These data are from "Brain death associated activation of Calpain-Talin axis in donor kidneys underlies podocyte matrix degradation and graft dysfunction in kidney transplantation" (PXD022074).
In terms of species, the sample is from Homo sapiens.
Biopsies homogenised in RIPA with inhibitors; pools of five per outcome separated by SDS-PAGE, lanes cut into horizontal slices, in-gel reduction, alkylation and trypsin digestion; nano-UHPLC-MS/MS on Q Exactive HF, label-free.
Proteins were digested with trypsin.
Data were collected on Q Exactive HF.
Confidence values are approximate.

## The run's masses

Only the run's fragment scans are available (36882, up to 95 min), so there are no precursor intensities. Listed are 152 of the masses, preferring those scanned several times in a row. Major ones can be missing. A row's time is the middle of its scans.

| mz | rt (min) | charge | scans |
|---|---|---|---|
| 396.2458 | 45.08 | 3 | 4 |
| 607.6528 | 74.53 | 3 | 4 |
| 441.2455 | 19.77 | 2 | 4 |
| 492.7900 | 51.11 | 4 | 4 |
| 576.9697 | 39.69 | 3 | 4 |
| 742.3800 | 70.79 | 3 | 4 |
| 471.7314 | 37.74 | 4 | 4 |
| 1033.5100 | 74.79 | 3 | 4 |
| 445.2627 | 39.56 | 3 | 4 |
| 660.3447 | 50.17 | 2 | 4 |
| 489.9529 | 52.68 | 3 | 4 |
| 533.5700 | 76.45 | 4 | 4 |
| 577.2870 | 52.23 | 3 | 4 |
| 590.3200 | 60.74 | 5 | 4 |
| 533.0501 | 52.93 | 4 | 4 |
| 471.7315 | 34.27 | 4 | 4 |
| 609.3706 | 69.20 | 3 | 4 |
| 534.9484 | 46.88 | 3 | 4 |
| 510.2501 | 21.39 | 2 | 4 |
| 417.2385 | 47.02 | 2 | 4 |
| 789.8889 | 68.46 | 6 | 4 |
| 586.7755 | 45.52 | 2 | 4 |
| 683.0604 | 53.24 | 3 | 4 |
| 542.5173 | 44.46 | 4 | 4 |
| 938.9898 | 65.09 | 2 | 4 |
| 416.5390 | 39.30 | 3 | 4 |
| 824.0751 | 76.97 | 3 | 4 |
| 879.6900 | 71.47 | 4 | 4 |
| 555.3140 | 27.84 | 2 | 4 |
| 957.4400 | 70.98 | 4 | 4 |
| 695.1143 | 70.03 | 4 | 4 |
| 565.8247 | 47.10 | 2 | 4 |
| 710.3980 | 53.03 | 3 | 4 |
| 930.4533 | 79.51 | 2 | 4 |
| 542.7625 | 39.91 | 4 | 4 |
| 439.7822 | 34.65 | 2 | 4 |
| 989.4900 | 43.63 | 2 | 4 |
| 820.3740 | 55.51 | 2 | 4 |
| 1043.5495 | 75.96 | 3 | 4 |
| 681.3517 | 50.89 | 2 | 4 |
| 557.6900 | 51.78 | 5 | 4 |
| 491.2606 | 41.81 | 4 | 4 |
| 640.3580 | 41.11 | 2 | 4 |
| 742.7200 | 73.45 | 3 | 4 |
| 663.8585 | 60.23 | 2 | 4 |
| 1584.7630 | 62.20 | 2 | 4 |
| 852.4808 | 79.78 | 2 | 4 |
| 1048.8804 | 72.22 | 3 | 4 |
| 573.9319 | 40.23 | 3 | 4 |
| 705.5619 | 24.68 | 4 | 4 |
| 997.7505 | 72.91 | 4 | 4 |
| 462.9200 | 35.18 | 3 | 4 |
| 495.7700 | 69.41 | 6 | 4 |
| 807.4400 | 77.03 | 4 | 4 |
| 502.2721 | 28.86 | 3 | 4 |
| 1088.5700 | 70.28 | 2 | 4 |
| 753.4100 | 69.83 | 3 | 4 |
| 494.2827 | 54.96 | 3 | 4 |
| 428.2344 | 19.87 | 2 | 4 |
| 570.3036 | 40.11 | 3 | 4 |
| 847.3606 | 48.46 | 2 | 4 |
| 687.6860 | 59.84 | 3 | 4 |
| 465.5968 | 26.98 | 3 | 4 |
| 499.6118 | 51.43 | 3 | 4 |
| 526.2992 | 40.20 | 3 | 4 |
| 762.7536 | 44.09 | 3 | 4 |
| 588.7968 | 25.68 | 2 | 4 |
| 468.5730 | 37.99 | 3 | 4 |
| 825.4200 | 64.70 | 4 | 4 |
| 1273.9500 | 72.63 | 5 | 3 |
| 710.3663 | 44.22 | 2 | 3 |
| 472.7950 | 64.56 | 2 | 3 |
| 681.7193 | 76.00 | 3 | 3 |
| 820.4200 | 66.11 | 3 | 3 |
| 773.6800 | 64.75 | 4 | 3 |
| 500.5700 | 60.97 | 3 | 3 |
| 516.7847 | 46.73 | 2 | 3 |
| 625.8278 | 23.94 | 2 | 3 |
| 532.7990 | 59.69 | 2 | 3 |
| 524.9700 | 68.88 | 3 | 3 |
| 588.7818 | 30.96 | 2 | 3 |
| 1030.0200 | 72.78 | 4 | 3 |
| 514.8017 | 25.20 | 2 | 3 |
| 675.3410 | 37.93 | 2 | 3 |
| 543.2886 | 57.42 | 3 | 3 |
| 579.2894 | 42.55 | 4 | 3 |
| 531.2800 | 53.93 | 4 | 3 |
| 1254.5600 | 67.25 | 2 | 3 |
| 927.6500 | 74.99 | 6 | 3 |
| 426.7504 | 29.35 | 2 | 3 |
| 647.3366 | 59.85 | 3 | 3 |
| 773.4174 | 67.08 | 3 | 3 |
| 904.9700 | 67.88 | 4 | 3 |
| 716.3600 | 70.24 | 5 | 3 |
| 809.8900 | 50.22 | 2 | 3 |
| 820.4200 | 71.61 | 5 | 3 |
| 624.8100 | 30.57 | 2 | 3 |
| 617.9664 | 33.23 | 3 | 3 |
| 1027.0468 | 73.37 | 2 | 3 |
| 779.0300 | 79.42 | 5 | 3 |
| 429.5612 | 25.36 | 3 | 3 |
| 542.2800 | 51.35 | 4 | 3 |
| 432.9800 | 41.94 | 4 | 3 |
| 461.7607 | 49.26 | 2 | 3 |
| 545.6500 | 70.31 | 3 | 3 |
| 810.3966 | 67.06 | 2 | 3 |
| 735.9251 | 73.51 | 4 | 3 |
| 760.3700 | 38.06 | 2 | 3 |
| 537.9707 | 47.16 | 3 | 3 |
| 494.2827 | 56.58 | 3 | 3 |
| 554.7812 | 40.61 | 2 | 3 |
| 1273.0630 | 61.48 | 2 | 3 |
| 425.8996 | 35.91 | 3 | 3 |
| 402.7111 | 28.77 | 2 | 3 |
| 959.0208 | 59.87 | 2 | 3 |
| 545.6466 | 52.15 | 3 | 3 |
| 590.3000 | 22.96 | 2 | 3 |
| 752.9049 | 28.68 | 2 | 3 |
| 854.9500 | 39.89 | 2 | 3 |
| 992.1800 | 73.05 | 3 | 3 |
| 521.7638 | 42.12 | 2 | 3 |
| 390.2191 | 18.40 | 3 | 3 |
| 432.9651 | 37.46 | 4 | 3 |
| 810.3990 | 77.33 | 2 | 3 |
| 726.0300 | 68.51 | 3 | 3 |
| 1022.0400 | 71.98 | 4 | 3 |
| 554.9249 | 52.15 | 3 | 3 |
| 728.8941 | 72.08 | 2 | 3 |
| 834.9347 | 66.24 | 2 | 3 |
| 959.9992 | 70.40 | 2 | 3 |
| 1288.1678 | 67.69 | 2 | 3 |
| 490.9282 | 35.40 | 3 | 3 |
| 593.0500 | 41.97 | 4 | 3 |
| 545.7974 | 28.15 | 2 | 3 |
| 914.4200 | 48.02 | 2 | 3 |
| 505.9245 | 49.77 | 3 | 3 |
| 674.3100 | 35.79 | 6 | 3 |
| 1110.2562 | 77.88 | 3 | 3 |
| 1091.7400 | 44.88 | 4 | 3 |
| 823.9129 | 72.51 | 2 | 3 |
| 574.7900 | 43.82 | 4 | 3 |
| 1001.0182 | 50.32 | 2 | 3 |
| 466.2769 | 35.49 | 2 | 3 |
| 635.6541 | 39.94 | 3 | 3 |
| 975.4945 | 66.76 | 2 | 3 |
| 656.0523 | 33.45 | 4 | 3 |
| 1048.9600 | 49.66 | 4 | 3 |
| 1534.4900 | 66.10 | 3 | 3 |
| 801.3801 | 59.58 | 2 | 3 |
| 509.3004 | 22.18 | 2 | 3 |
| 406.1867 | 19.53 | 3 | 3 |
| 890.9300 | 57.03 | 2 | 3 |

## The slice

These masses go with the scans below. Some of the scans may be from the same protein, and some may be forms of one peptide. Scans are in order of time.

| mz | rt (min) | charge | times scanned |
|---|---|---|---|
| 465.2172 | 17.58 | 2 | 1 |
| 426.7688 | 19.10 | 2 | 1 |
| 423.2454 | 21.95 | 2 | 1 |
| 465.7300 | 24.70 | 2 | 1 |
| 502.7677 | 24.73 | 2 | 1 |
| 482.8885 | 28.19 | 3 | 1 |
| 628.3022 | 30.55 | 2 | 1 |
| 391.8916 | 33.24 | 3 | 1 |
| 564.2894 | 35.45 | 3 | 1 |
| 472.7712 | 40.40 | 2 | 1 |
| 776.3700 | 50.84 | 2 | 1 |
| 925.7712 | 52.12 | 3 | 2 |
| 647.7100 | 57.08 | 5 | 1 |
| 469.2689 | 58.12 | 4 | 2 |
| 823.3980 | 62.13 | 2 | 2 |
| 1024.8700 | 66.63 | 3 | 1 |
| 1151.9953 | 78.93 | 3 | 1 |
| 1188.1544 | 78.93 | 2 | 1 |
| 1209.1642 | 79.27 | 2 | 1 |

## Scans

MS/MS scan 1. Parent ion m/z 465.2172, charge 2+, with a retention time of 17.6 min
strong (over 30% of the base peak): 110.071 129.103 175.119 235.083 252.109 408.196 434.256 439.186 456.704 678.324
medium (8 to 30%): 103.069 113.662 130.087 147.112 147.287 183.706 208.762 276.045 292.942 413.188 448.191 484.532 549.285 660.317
Candidate sequences:
#1 NHEDKMR - 98%
Source protein: EH domain-containing protein 3 (EHD3, Q9NZN3)
Ion assignments:
- imm. H, 110.071
- y5, 678.324
- y1, 175.119
- b2, 252.109
- b2-NH3, 235.083
- prec-NH3 2+, 456.704
- y6 2+, 408.196
- y3, 434.256
- y4, 549.285
- y5-H2O, 660.317

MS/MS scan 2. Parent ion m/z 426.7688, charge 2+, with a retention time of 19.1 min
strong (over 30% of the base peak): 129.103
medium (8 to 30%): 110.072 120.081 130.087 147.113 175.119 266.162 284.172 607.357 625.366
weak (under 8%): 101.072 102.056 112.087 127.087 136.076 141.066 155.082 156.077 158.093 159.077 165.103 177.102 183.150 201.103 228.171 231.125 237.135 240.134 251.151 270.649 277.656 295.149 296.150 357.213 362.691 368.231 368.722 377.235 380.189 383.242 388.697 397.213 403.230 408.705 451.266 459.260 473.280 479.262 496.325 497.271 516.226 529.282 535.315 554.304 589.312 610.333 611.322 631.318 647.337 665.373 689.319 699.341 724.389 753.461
Candidate sequences:
#1 VKEIVHK - 90%
#2 VKELVHK - 10%
Source protein: T-complex protein 11-like protein 1 (TCP11L1, Q9NUJ3) (or a close relative)
Ion assignments (top candidate):
- y1-H2O, 129.103
- imm. H, 110.072
- y5, 625.366
- y1, 147.113
- y2, 284.172
- y5-H2O, 607.357
- y1-NH3, 130.087
- y2-H2O, 266.162
- y6, 753.461
- y6 2+, 377.235
- internal EIVH, 479.262
- y6-NH3 2+, 368.722
- y4, 496.325
- b2, 228.171
- y3, 383.242
- y6-H2O 2+, 368.231
- b3, 357.213
- imm. E, 102.056

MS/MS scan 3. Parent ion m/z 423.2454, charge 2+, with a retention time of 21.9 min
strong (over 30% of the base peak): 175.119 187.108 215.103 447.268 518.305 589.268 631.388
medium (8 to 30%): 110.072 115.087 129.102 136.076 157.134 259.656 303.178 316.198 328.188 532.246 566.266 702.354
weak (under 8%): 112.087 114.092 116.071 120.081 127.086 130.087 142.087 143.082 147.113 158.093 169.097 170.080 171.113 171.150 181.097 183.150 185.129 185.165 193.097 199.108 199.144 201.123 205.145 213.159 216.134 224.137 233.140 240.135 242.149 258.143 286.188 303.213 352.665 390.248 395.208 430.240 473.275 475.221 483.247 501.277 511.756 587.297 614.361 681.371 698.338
Candidate sequences:
#1 DVLAGSKR - 99%
Source protein: Choline dehydrogenase, mitochondrial (CHDH, Q8NE62)
Ion assignments:
- a2, 187.108
- y5, 518.305
- y6, 631.388
- b2, 215.103
- y4, 447.268
- y1, 175.119
- y6 2+, 316.198
- internal LA-CO, 157.134
- y5 2+, 259.656
- b3, 328.188
- internal LA, 185.129
- y1-NH3, 158.093
- y6-NH3, 614.361
- y5-NH3, 501.277
- y4-NH3, 430.240
- y2, 303.213
- internal VL, 213.159
- internal VL-CO, 185.165
- y3, 390.248
- internal SK, 216.134
- y4 2+, 224.137
- imm. R-NH3, 112.087
- internal LAG, 242.149
- y2-NH3, 286.188

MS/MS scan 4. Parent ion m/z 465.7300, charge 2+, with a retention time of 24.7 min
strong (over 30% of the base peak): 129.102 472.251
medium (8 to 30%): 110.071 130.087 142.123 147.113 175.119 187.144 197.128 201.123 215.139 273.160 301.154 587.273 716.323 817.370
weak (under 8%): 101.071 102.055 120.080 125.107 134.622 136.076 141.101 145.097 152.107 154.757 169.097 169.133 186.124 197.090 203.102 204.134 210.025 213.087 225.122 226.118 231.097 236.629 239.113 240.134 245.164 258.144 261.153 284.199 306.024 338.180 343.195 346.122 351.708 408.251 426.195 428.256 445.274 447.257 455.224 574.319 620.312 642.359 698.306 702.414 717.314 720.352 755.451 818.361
Candidate sequences:
#1 LTEDPAER - 99%
Source protein: Choline dehydrogenase, mitochondrial (CHDH, Q8NE62)
Ion assignments:
- y4, 472.251
- a2, 187.144
- y1, 175.119
- y6, 716.323
- y7, 817.370
- y5, 587.273
- b2, 215.139
- b2-H2O, 197.128
- y4 2+, 236.629
- y4-NH3, 455.224
- internal TE-CO, 203.102
- imm. E, 102.055
- internal PA, 169.097
- internal TE, 231.097
- internal PA-CO, 141.101
- internal TED, 346.122
- y6-H2O, 698.306
- internal DP, 213.087

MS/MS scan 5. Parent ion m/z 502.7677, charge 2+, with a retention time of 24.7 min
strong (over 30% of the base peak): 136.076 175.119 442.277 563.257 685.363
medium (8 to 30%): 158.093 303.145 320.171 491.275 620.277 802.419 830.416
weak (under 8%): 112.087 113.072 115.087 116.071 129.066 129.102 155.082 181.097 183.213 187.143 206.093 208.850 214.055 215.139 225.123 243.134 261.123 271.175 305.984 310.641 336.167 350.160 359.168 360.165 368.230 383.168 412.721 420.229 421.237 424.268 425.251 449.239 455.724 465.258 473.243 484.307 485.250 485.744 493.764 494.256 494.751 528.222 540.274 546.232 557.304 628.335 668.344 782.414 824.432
Candidate sequences:
#1 YRGADGPLR - 99%
Source protein: Choline dehydrogenase, mitochondrial (CHDH, Q8NE62)
Ion assignments:
- y4, 442.277
- b5, 563.257
- y1, 175.119
- y7, 685.363
- imm. Y, 136.076
- b6, 620.277
- b2-NH3, 303.145
- a8, 802.419
- y1-NH3, 158.093
- b2, 320.171
- b8, 830.416
- b7 2+, 359.168
- y8-NH3, 824.432
- prec-NH3 2+, 494.256
- y4-NH3, 425.251
- y2-NH3, 271.175
- y5, 557.304
- imm. R-NH3, 112.087
- prec-H2O 2+, 493.764
- y8-NH3 2+, 412.721
- b3-NH3, 360.165
- y8 2+, 421.237
- b6 2+, 310.641
- y3-NH3, 368.230
- internal GA, 129.066
- b5-NH3, 546.232
- y5-NH3, 540.274
- b7-H2O 2+, 350.160
- y6, 628.335
- internal GP, 155.082
- y4-H2O, 424.268

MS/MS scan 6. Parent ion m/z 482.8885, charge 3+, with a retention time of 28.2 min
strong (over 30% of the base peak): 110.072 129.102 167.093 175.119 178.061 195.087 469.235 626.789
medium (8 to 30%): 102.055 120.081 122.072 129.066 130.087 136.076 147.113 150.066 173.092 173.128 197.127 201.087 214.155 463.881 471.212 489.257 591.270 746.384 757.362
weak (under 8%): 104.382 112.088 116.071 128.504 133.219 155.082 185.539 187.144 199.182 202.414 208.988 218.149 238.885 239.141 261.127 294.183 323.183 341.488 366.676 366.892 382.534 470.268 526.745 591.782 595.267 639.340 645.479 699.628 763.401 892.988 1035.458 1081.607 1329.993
Candidate sequences:
#1 GHAEDYERWQR - 99%
Source protein: Choline dehydrogenase, mitochondrial (CHDH, Q8NE62)
Ion assignments:
- y9 2+, 626.789
- b2, 195.087
- y6 2+, 469.235
- y1, 175.119
- a2, 167.093
- imm. H, 110.072
- imm. Y, 136.076
- y8 2+, 591.270
- y10 3+, 463.881
- y3, 489.257
- internal AE-CO, 173.092
- imm. E, 102.055
- internal AE, 201.087
- y7 2+, 526.745
- y4 2+, 323.183
- y7-NH3, 1035.458
- imm. R-NH3, 112.088

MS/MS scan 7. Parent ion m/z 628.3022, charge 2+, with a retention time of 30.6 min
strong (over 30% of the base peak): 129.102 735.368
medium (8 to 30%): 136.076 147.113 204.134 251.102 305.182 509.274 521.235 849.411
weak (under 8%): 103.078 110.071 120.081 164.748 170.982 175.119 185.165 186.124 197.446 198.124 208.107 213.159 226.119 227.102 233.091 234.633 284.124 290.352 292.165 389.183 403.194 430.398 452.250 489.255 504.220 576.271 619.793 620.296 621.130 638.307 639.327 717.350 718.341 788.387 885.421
Candidate sequences:
#1 DYKNPEGFTGK - 99%
Source protein: Flavin-containing monooxygenase 5 (FMO5, P49326)
Ion assignments:
- y1-H2O, 129.102
- y7, 735.368
- a2, 251.102
- y8, 849.411
- y3, 305.182
- y5, 509.274
- y2, 204.134
- imm. Y, 136.076
- y1, 147.113
- b4, 521.235
- internal YK, 292.165
- y2-H2O, 186.124
- internal PE, 227.102
- y7-H2O, 717.350
- y9 2+, 489.255
- b3-H2O, 389.183
- prec-NH3 2+ 13C, 620.296
- internal PEG, 284.124
- y4, 452.250
- y7-NH3, 718.341
- prec-NH3 2+, 619.793
- imm. F, 120.081

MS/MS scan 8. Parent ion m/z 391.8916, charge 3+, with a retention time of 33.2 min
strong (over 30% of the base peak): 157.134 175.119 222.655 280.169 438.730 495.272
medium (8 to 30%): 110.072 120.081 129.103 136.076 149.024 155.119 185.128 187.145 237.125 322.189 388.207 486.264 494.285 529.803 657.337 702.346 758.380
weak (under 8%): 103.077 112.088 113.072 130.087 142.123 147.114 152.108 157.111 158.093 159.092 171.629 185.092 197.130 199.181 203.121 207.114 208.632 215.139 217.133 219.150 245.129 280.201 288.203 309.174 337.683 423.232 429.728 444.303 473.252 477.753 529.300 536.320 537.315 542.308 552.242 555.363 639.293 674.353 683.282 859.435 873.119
Candidate sequences:
#1 AILTTDDRIR - 99%
Source protein: Flavin-containing monooxygenase 5 (FMO5, P49326)
Ion assignments:
- a2, 157.134
- y8 2+, 495.272
- y4 2+, 280.169
- y7 2+, 438.730
- y1, 175.119
- y3 2+, 222.655
- b2, 185.128
- y8-H2O 2+, 486.264
- y6-NH3, 758.380
- internal LT-CO, 187.145
- y6 2+, 388.207
- y5-NH3, 657.337
- internal LT, 215.139
- y2, 288.203
- y4-NH3, 542.308
- internal LT-H2O, 197.130
- imm. R-NH3, 112.088
- y3, 444.303
- y5, 674.353
- b3-H2O, 280.201
- y5 2+, 337.683
- y1-NH3, 158.093
- y7-H2O 2+, 429.728

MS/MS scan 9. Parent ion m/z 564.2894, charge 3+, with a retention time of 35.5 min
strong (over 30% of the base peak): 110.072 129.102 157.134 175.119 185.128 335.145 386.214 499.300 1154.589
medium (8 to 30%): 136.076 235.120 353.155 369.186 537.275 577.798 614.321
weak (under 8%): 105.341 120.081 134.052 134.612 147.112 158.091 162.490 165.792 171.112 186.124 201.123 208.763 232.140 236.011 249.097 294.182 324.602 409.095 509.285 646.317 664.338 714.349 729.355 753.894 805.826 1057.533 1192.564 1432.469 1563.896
Candidate sequences:
#1 ALSQHPTLNDDLPNR - 99%
Source protein: Flavin-containing monooxygenase 5 (FMO5, P49326)
Ion assignments:
- a2, 157.134
- y3, 386.214
- imm. H, 110.072
- y4, 499.300
- y10, 1154.589
- b2, 185.128
- internal SQH-H2O, 335.145
- y1, 175.119
- internal SQH, 353.155
- y5, 614.321
- internal HP, 235.120
- y3-NH3, 369.186
- y10 2+, 577.798
- b5, 537.275
- y6, 729.355
- y9, 1057.533
- b11, 1192.564
- y1-NH3, 158.091
- y11 2+, 646.317
- a5, 509.285
- internal LS, 201.123

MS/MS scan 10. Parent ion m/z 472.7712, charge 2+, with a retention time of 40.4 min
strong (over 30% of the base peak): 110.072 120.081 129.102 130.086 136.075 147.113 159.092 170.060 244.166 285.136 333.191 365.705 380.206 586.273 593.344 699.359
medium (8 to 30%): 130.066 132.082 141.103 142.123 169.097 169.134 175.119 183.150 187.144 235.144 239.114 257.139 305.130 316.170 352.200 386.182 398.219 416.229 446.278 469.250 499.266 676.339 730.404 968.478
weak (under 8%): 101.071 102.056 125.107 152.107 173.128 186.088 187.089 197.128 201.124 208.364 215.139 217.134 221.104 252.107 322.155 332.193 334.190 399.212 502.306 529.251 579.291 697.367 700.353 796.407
Candidate sequences:
#1 LTHFIWK - 99%
Source protein: Flavin-containing monooxygenase 5 (FMO5, P49326)
Ion assignments:
- imm. H, 110.072
- y1-H2O, 129.102
- imm. W, 159.092
- y1, 147.113
- y2, 333.191
- y1-NH3, 130.086
- y5 2+, 365.705
- imm. F, 120.081
- y4, 593.344
- internal HF, 285.136
- b4, 499.266
- internal THF, 386.182
- a2, 187.144
- internal HFI, 398.219
- internal TH, 239.114
- y3, 446.278
- b3, 352.200
- y5, 730.404
- y6 2+, 416.229
- internal HF-CO, 257.139
- b3-H2O, 334.190
- b2, 215.139
- b2-H2O, 197.128
- internal TH-H2O, 221.104

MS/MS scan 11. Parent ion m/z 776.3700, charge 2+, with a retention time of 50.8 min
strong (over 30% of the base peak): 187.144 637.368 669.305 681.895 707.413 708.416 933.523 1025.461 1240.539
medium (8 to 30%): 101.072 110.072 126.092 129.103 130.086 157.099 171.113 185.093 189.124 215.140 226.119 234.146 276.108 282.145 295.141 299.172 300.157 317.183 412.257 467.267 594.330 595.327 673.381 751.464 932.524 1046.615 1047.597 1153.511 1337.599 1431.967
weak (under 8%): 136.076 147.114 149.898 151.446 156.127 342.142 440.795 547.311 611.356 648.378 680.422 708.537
Candidate sequences:
#1 TLPSQSEMMAEISK - 99%
Source protein: Flavin-containing monooxygenase 5 (FMO5, P49326)
Ion assignments:
- a2, 187.144
- y9, 1025.461
- y12 2+, 669.305
- y11, 1240.539
- imm. Q, 101.072
- y2, 234.146
- y1-H2O, 129.103
- y1-NH3, 130.086
- y12, 1337.599
- y10, 1153.511
- b2, 215.140
- y5, 547.311
- y1, 147.114

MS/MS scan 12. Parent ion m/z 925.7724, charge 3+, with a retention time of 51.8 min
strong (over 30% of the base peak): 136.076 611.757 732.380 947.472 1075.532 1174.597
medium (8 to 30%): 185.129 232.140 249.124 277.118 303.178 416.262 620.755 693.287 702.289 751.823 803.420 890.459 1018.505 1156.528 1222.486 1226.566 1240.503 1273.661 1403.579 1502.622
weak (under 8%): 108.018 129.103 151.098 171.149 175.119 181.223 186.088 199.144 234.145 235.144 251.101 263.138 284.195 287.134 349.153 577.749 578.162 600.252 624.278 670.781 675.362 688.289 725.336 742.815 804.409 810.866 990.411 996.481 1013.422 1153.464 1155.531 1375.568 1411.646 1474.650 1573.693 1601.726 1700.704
Candidate sequences:
#1 ASAGSESRDEYSYVVVGAGSAGC[+57.0215]VLAGR - 99%
Source protein: Choline dehydrogenase, mitochondrial (CHDH, Q8NE62)
Ion assignments:
- imm. Y, 136.076
- y12, 1075.532
- y10, 947.472
- y7, 732.380
- y13, 1174.597
- b12-H2O 2+, 611.757
- b13-H2O 2+, 693.287
- b13, 1403.579
- y8, 803.420
- y11, 1018.505
- y9, 890.459
- y2, 232.140
- y3, 303.178
- b13 2+, 702.289
- b12-H2O, 1222.486
- internal LA, 185.129
- b12, 1240.503
- b12 2+, 620.755
- y4, 416.262
- y14, 1273.661
- b14 2+, 751.823
- b14, 1502.622
- internal YS, 251.101
- internal VV, 199.144
- b11, 1153.464
- b15, 1601.726
- b10, 990.411
- y6, 675.362
- internal VLA, 284.195
- internal VV-CO, 171.149
- a14, 1474.650
- b14-H2O 2+, 742.815
- a13, 1375.568
- y1, 175.119
- internal YV, 263.138
- internal GAG, 186.088
- b4, 287.134
- internal YV-CO, 235.144

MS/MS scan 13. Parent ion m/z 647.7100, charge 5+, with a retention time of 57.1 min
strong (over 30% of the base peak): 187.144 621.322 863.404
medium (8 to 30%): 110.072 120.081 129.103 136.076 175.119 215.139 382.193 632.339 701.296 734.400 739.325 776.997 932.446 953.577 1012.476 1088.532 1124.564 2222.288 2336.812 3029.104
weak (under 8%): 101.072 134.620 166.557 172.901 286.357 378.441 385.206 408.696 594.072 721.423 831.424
Candidate sequences:
#1 IHMPAALVANLC[+57.0215]DDRYNWC[+57.0215]YHTEVQR as its M+2 isotope - 80%
#2 IHMPAALVAN[+0.9840]LC[+57.0215]DDRYNWC[+57.0215]YHTEVQR as its M+1 isotope - 5%
#3 IHMPAALVANLC[+57.0215]DDRYN[+0.9840]WC[+57.0215]YHTEVQR as its M+1 isotope - 5%
Source protein: Choline dehydrogenase, mitochondrial (CHDH, Q8NE62)
Ion assignments (top candidate):
- b6, 621.322
- b7, 734.400
- imm. H, 110.072
- y1, 175.119
- imm. Y, 136.076
- y7, 932.446
- y5, 632.339
- b3, 382.193
- y15 3+, 701.296
- y17 3+, 776.997
- imm. Q, 101.072
- y6 2+, 385.206

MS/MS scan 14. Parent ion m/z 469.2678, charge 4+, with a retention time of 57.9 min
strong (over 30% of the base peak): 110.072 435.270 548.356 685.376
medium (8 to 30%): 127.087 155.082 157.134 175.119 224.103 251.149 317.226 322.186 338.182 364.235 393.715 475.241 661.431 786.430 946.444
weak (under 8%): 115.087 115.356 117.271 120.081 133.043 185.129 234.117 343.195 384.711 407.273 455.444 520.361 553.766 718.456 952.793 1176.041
Candidate sequences:
#1 LALHLLLGPC[+57.0215]TPIHYR - 98%
Source protein: Flavin-containing monooxygenase 5 (FMO5, P49326)
Ion assignments:
- y5, 685.376
- imm. H, 110.072
- b5, 548.356
- b4, 435.270
- y7, 946.444
- y3, 475.241
- y6, 786.430
- internal ALH, 322.186
- b6, 661.431
- y2, 338.182
- internal GP-CO, 127.087
- internal LH, 251.149
- y1, 175.119
- internal LHL, 364.235
- a2, 157.134
- y6 2+, 393.715
- internal GP, 155.082
- b8-H2O 2+, 407.273
- imm. C(cam), 133.043
- y5 2+, 343.195
- a5, 520.361
- y6-H2O 2+, 384.711
- b2, 185.129

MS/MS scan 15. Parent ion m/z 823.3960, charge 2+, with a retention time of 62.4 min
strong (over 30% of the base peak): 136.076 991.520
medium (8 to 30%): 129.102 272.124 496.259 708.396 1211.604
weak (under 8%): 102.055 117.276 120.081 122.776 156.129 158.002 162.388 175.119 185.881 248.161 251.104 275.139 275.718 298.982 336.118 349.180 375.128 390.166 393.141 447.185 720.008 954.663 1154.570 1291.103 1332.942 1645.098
Candidate sequences:
#1 VGDYGYPADVLFSSR - 99%
Source protein: Flavin-containing monooxygenase 5 (FMO5, P49326)
Ion assignments:
- y9, 991.520
- imm. Y, 136.076
- y11, 1211.604
- a2, 129.102
- y4, 496.259
- b3, 272.124
- y6, 708.396
- y10, 1154.570
- internal GDYG, 393.141
- imm. F, 120.081
- internal GDY, 336.118
- y1, 175.119
- y3, 349.180
- internal YPAD, 447.185

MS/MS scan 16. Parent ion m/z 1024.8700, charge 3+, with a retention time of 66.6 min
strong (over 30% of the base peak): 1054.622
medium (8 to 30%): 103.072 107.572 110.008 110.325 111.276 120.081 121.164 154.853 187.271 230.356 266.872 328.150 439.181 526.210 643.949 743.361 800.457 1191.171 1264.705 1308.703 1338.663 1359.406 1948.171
Candidate sequences: no confident match

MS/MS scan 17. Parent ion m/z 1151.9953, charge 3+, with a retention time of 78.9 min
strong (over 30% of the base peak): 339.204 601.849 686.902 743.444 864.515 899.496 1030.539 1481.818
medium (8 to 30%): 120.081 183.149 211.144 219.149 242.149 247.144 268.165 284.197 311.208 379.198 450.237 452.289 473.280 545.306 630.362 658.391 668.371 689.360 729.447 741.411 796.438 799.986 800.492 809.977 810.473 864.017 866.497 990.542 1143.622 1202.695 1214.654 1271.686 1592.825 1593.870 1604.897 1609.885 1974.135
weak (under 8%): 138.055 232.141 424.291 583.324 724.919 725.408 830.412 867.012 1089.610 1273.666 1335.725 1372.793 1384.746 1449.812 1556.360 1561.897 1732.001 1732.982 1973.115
Candidate sequences:
#1 VFPPNLERPTLAIIGLIQPLGAIMPISELQGR - 99%
Source protein: Flavin-containing monooxygenase 5 (FMO5, P49326)
Ion assignments:
- y14, 1481.818
- y8, 899.496
- y9, 1030.539
- internal IQP, 339.204
- y12, 1271.686
- y10, 1143.622
- internal PL, 211.144
- b15 2+ 13C, 810.473
- a2, 219.149
- b15 2+, 809.977
- imm. F, 120.081
- b2, 247.144
- y15, 1609.885
- y15-H2O 2+, 796.438
- internal PL-CO, 183.149
- internal LIQP, 452.289
- internal IQ, 242.149
- y11, 1214.654
- internal PLG, 268.165
- b6, 668.371
- internal IIG, 284.197
- y23 2+, 1202.695
- y4, 473.280
- y14 2+, 741.411
- y6, 689.360
- y15-NH3, 1592.825
- b16 2+, 866.497
- y2, 232.141
- internal PLGAIM, 583.324
- y13, 1384.746
- b14, 1561.897
- b13 2+, 724.919
- b16, 1732.001
- b12, 1335.725

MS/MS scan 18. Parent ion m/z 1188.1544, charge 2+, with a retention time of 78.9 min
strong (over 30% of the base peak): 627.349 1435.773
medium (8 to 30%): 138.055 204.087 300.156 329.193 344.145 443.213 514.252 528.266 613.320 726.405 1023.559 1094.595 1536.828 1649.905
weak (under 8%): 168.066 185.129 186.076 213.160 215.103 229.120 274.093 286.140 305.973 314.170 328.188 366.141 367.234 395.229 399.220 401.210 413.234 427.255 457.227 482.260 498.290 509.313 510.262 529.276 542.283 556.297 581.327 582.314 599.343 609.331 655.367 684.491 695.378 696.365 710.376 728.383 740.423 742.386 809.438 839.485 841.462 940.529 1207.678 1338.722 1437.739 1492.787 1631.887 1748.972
Candidate sequences:
#1 ALDLDVVLTPMLAPALDLNAPGR - 99%
Source protein: Fatty-acid amide hydrolase 1 (FAAH, O00519)
Ion assignments:
- y14, 1435.773
- y10, 1023.559
- y15, 1536.828
- y16, 1649.905
- y11, 1094.595
- b5, 528.266
- b3, 300.156
- b7, 726.405
- y3, 329.193
- internal DLD, 344.145
- internal DLDV, 443.213
- internal LDV, 328.188
- y7, 742.386
- internal LDLD, 457.227
- internal DVV, 314.170
- b2, 185.129
- internal LDVV, 427.255
- y12, 1207.678
- b6-H2O, 609.331
- b4-H2O, 395.229
- b5-H2O, 510.262
- internal LD, 229.120
- b9, 940.529
- b8, 839.485
- y13, 1338.722
- internal VL, 213.160
- y16-H2O, 1631.887
- internal DV, 215.103

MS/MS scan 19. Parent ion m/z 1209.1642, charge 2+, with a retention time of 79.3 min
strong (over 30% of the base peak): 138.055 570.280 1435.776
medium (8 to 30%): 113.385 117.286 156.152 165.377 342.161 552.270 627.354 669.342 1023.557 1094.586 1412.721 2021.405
Candidate sequences:
#1 [+42.0106]-ALDLDVVLTPMLAPALDLNAPGR - 35%
Source protein: Fatty-acid amide hydrolase 1 (FAAH, O00519), if the peptide is right
Ion assignments:
- b5, 570.280
- y14, 1435.776
- b6, 669.342
- y10, 1023.557
- y6, 627.354
- y11, 1094.586
- b5-H2O, 552.270
- b3, 342.161

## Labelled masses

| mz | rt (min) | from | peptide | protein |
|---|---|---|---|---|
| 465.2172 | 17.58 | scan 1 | NHEDKMR | EHD3 |
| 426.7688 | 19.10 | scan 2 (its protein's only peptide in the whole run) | VKEIVHK | TCP11L1 (or a close relative) (rests on one peptide) |
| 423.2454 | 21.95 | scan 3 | DVLAGSKR | CHDH |
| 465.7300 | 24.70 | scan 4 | LTEDPAER | CHDH |
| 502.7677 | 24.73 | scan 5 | YRGADGPLR | CHDH |
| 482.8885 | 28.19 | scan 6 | GHAEDYERWQR | CHDH |
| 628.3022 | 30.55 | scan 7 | DYKNPEGFTGK | FMO5 |
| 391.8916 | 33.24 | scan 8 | AILTTDDRIR | FMO5 |
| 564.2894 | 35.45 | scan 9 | ALSQHPTLNDDLPNR | FMO5 |
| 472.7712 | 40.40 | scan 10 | LTHFIWK | FMO5 |
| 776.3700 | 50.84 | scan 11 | TLPSQSEMMAEISK | FMO5 |
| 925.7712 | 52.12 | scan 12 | ASAGSESRDEYSYVVVGAGSAGC[+57.0215]VLAGR | CHDH |
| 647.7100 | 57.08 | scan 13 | IHMPAALVANLC[+57.0215]DDRYNWC[+57.0215]YHTEVQR as its M+2 isotope (uncertain) | CHDH |
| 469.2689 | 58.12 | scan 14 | LALHLLLGPC[+57.0215]TPIHYR | FMO5 |
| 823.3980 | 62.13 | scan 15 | VGDYGYPADVLFSSR | FMO5 |
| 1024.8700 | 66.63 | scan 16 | not assigned | - |
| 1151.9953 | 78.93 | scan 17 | VFPPNLERPTLAIIGLIQPLGAIMPISELQGR | FMO5 |
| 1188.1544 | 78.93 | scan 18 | ALDLDVVLTPMLAPALDLNAPGR | FAAH |
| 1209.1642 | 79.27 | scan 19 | [+42.0106]-ALDLDVVLTPMLAPALDLNAPGR (only a guess) | FAAH, if the peptide is right |

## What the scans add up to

- Scans 3, 4, 5, 6, 12 and 13: 6 peptides of Choline dehydrogenase, mitochondrial (CHDH, Q8NE62). These scans cover residues 31-66, 76-83, 88-113, 142-152 and 180-188 of its 594 residues.
- Scans 7, 8, 9, 10, 11, 14, 15 and 17: 8 peptides of Flavin-containing monooxygenase 5 (FMO5, P49326). These scans cover residues 176-186, 225-246, 278-292, 356-387, 398-411, 459-474 and 487-496 of its 533 residues.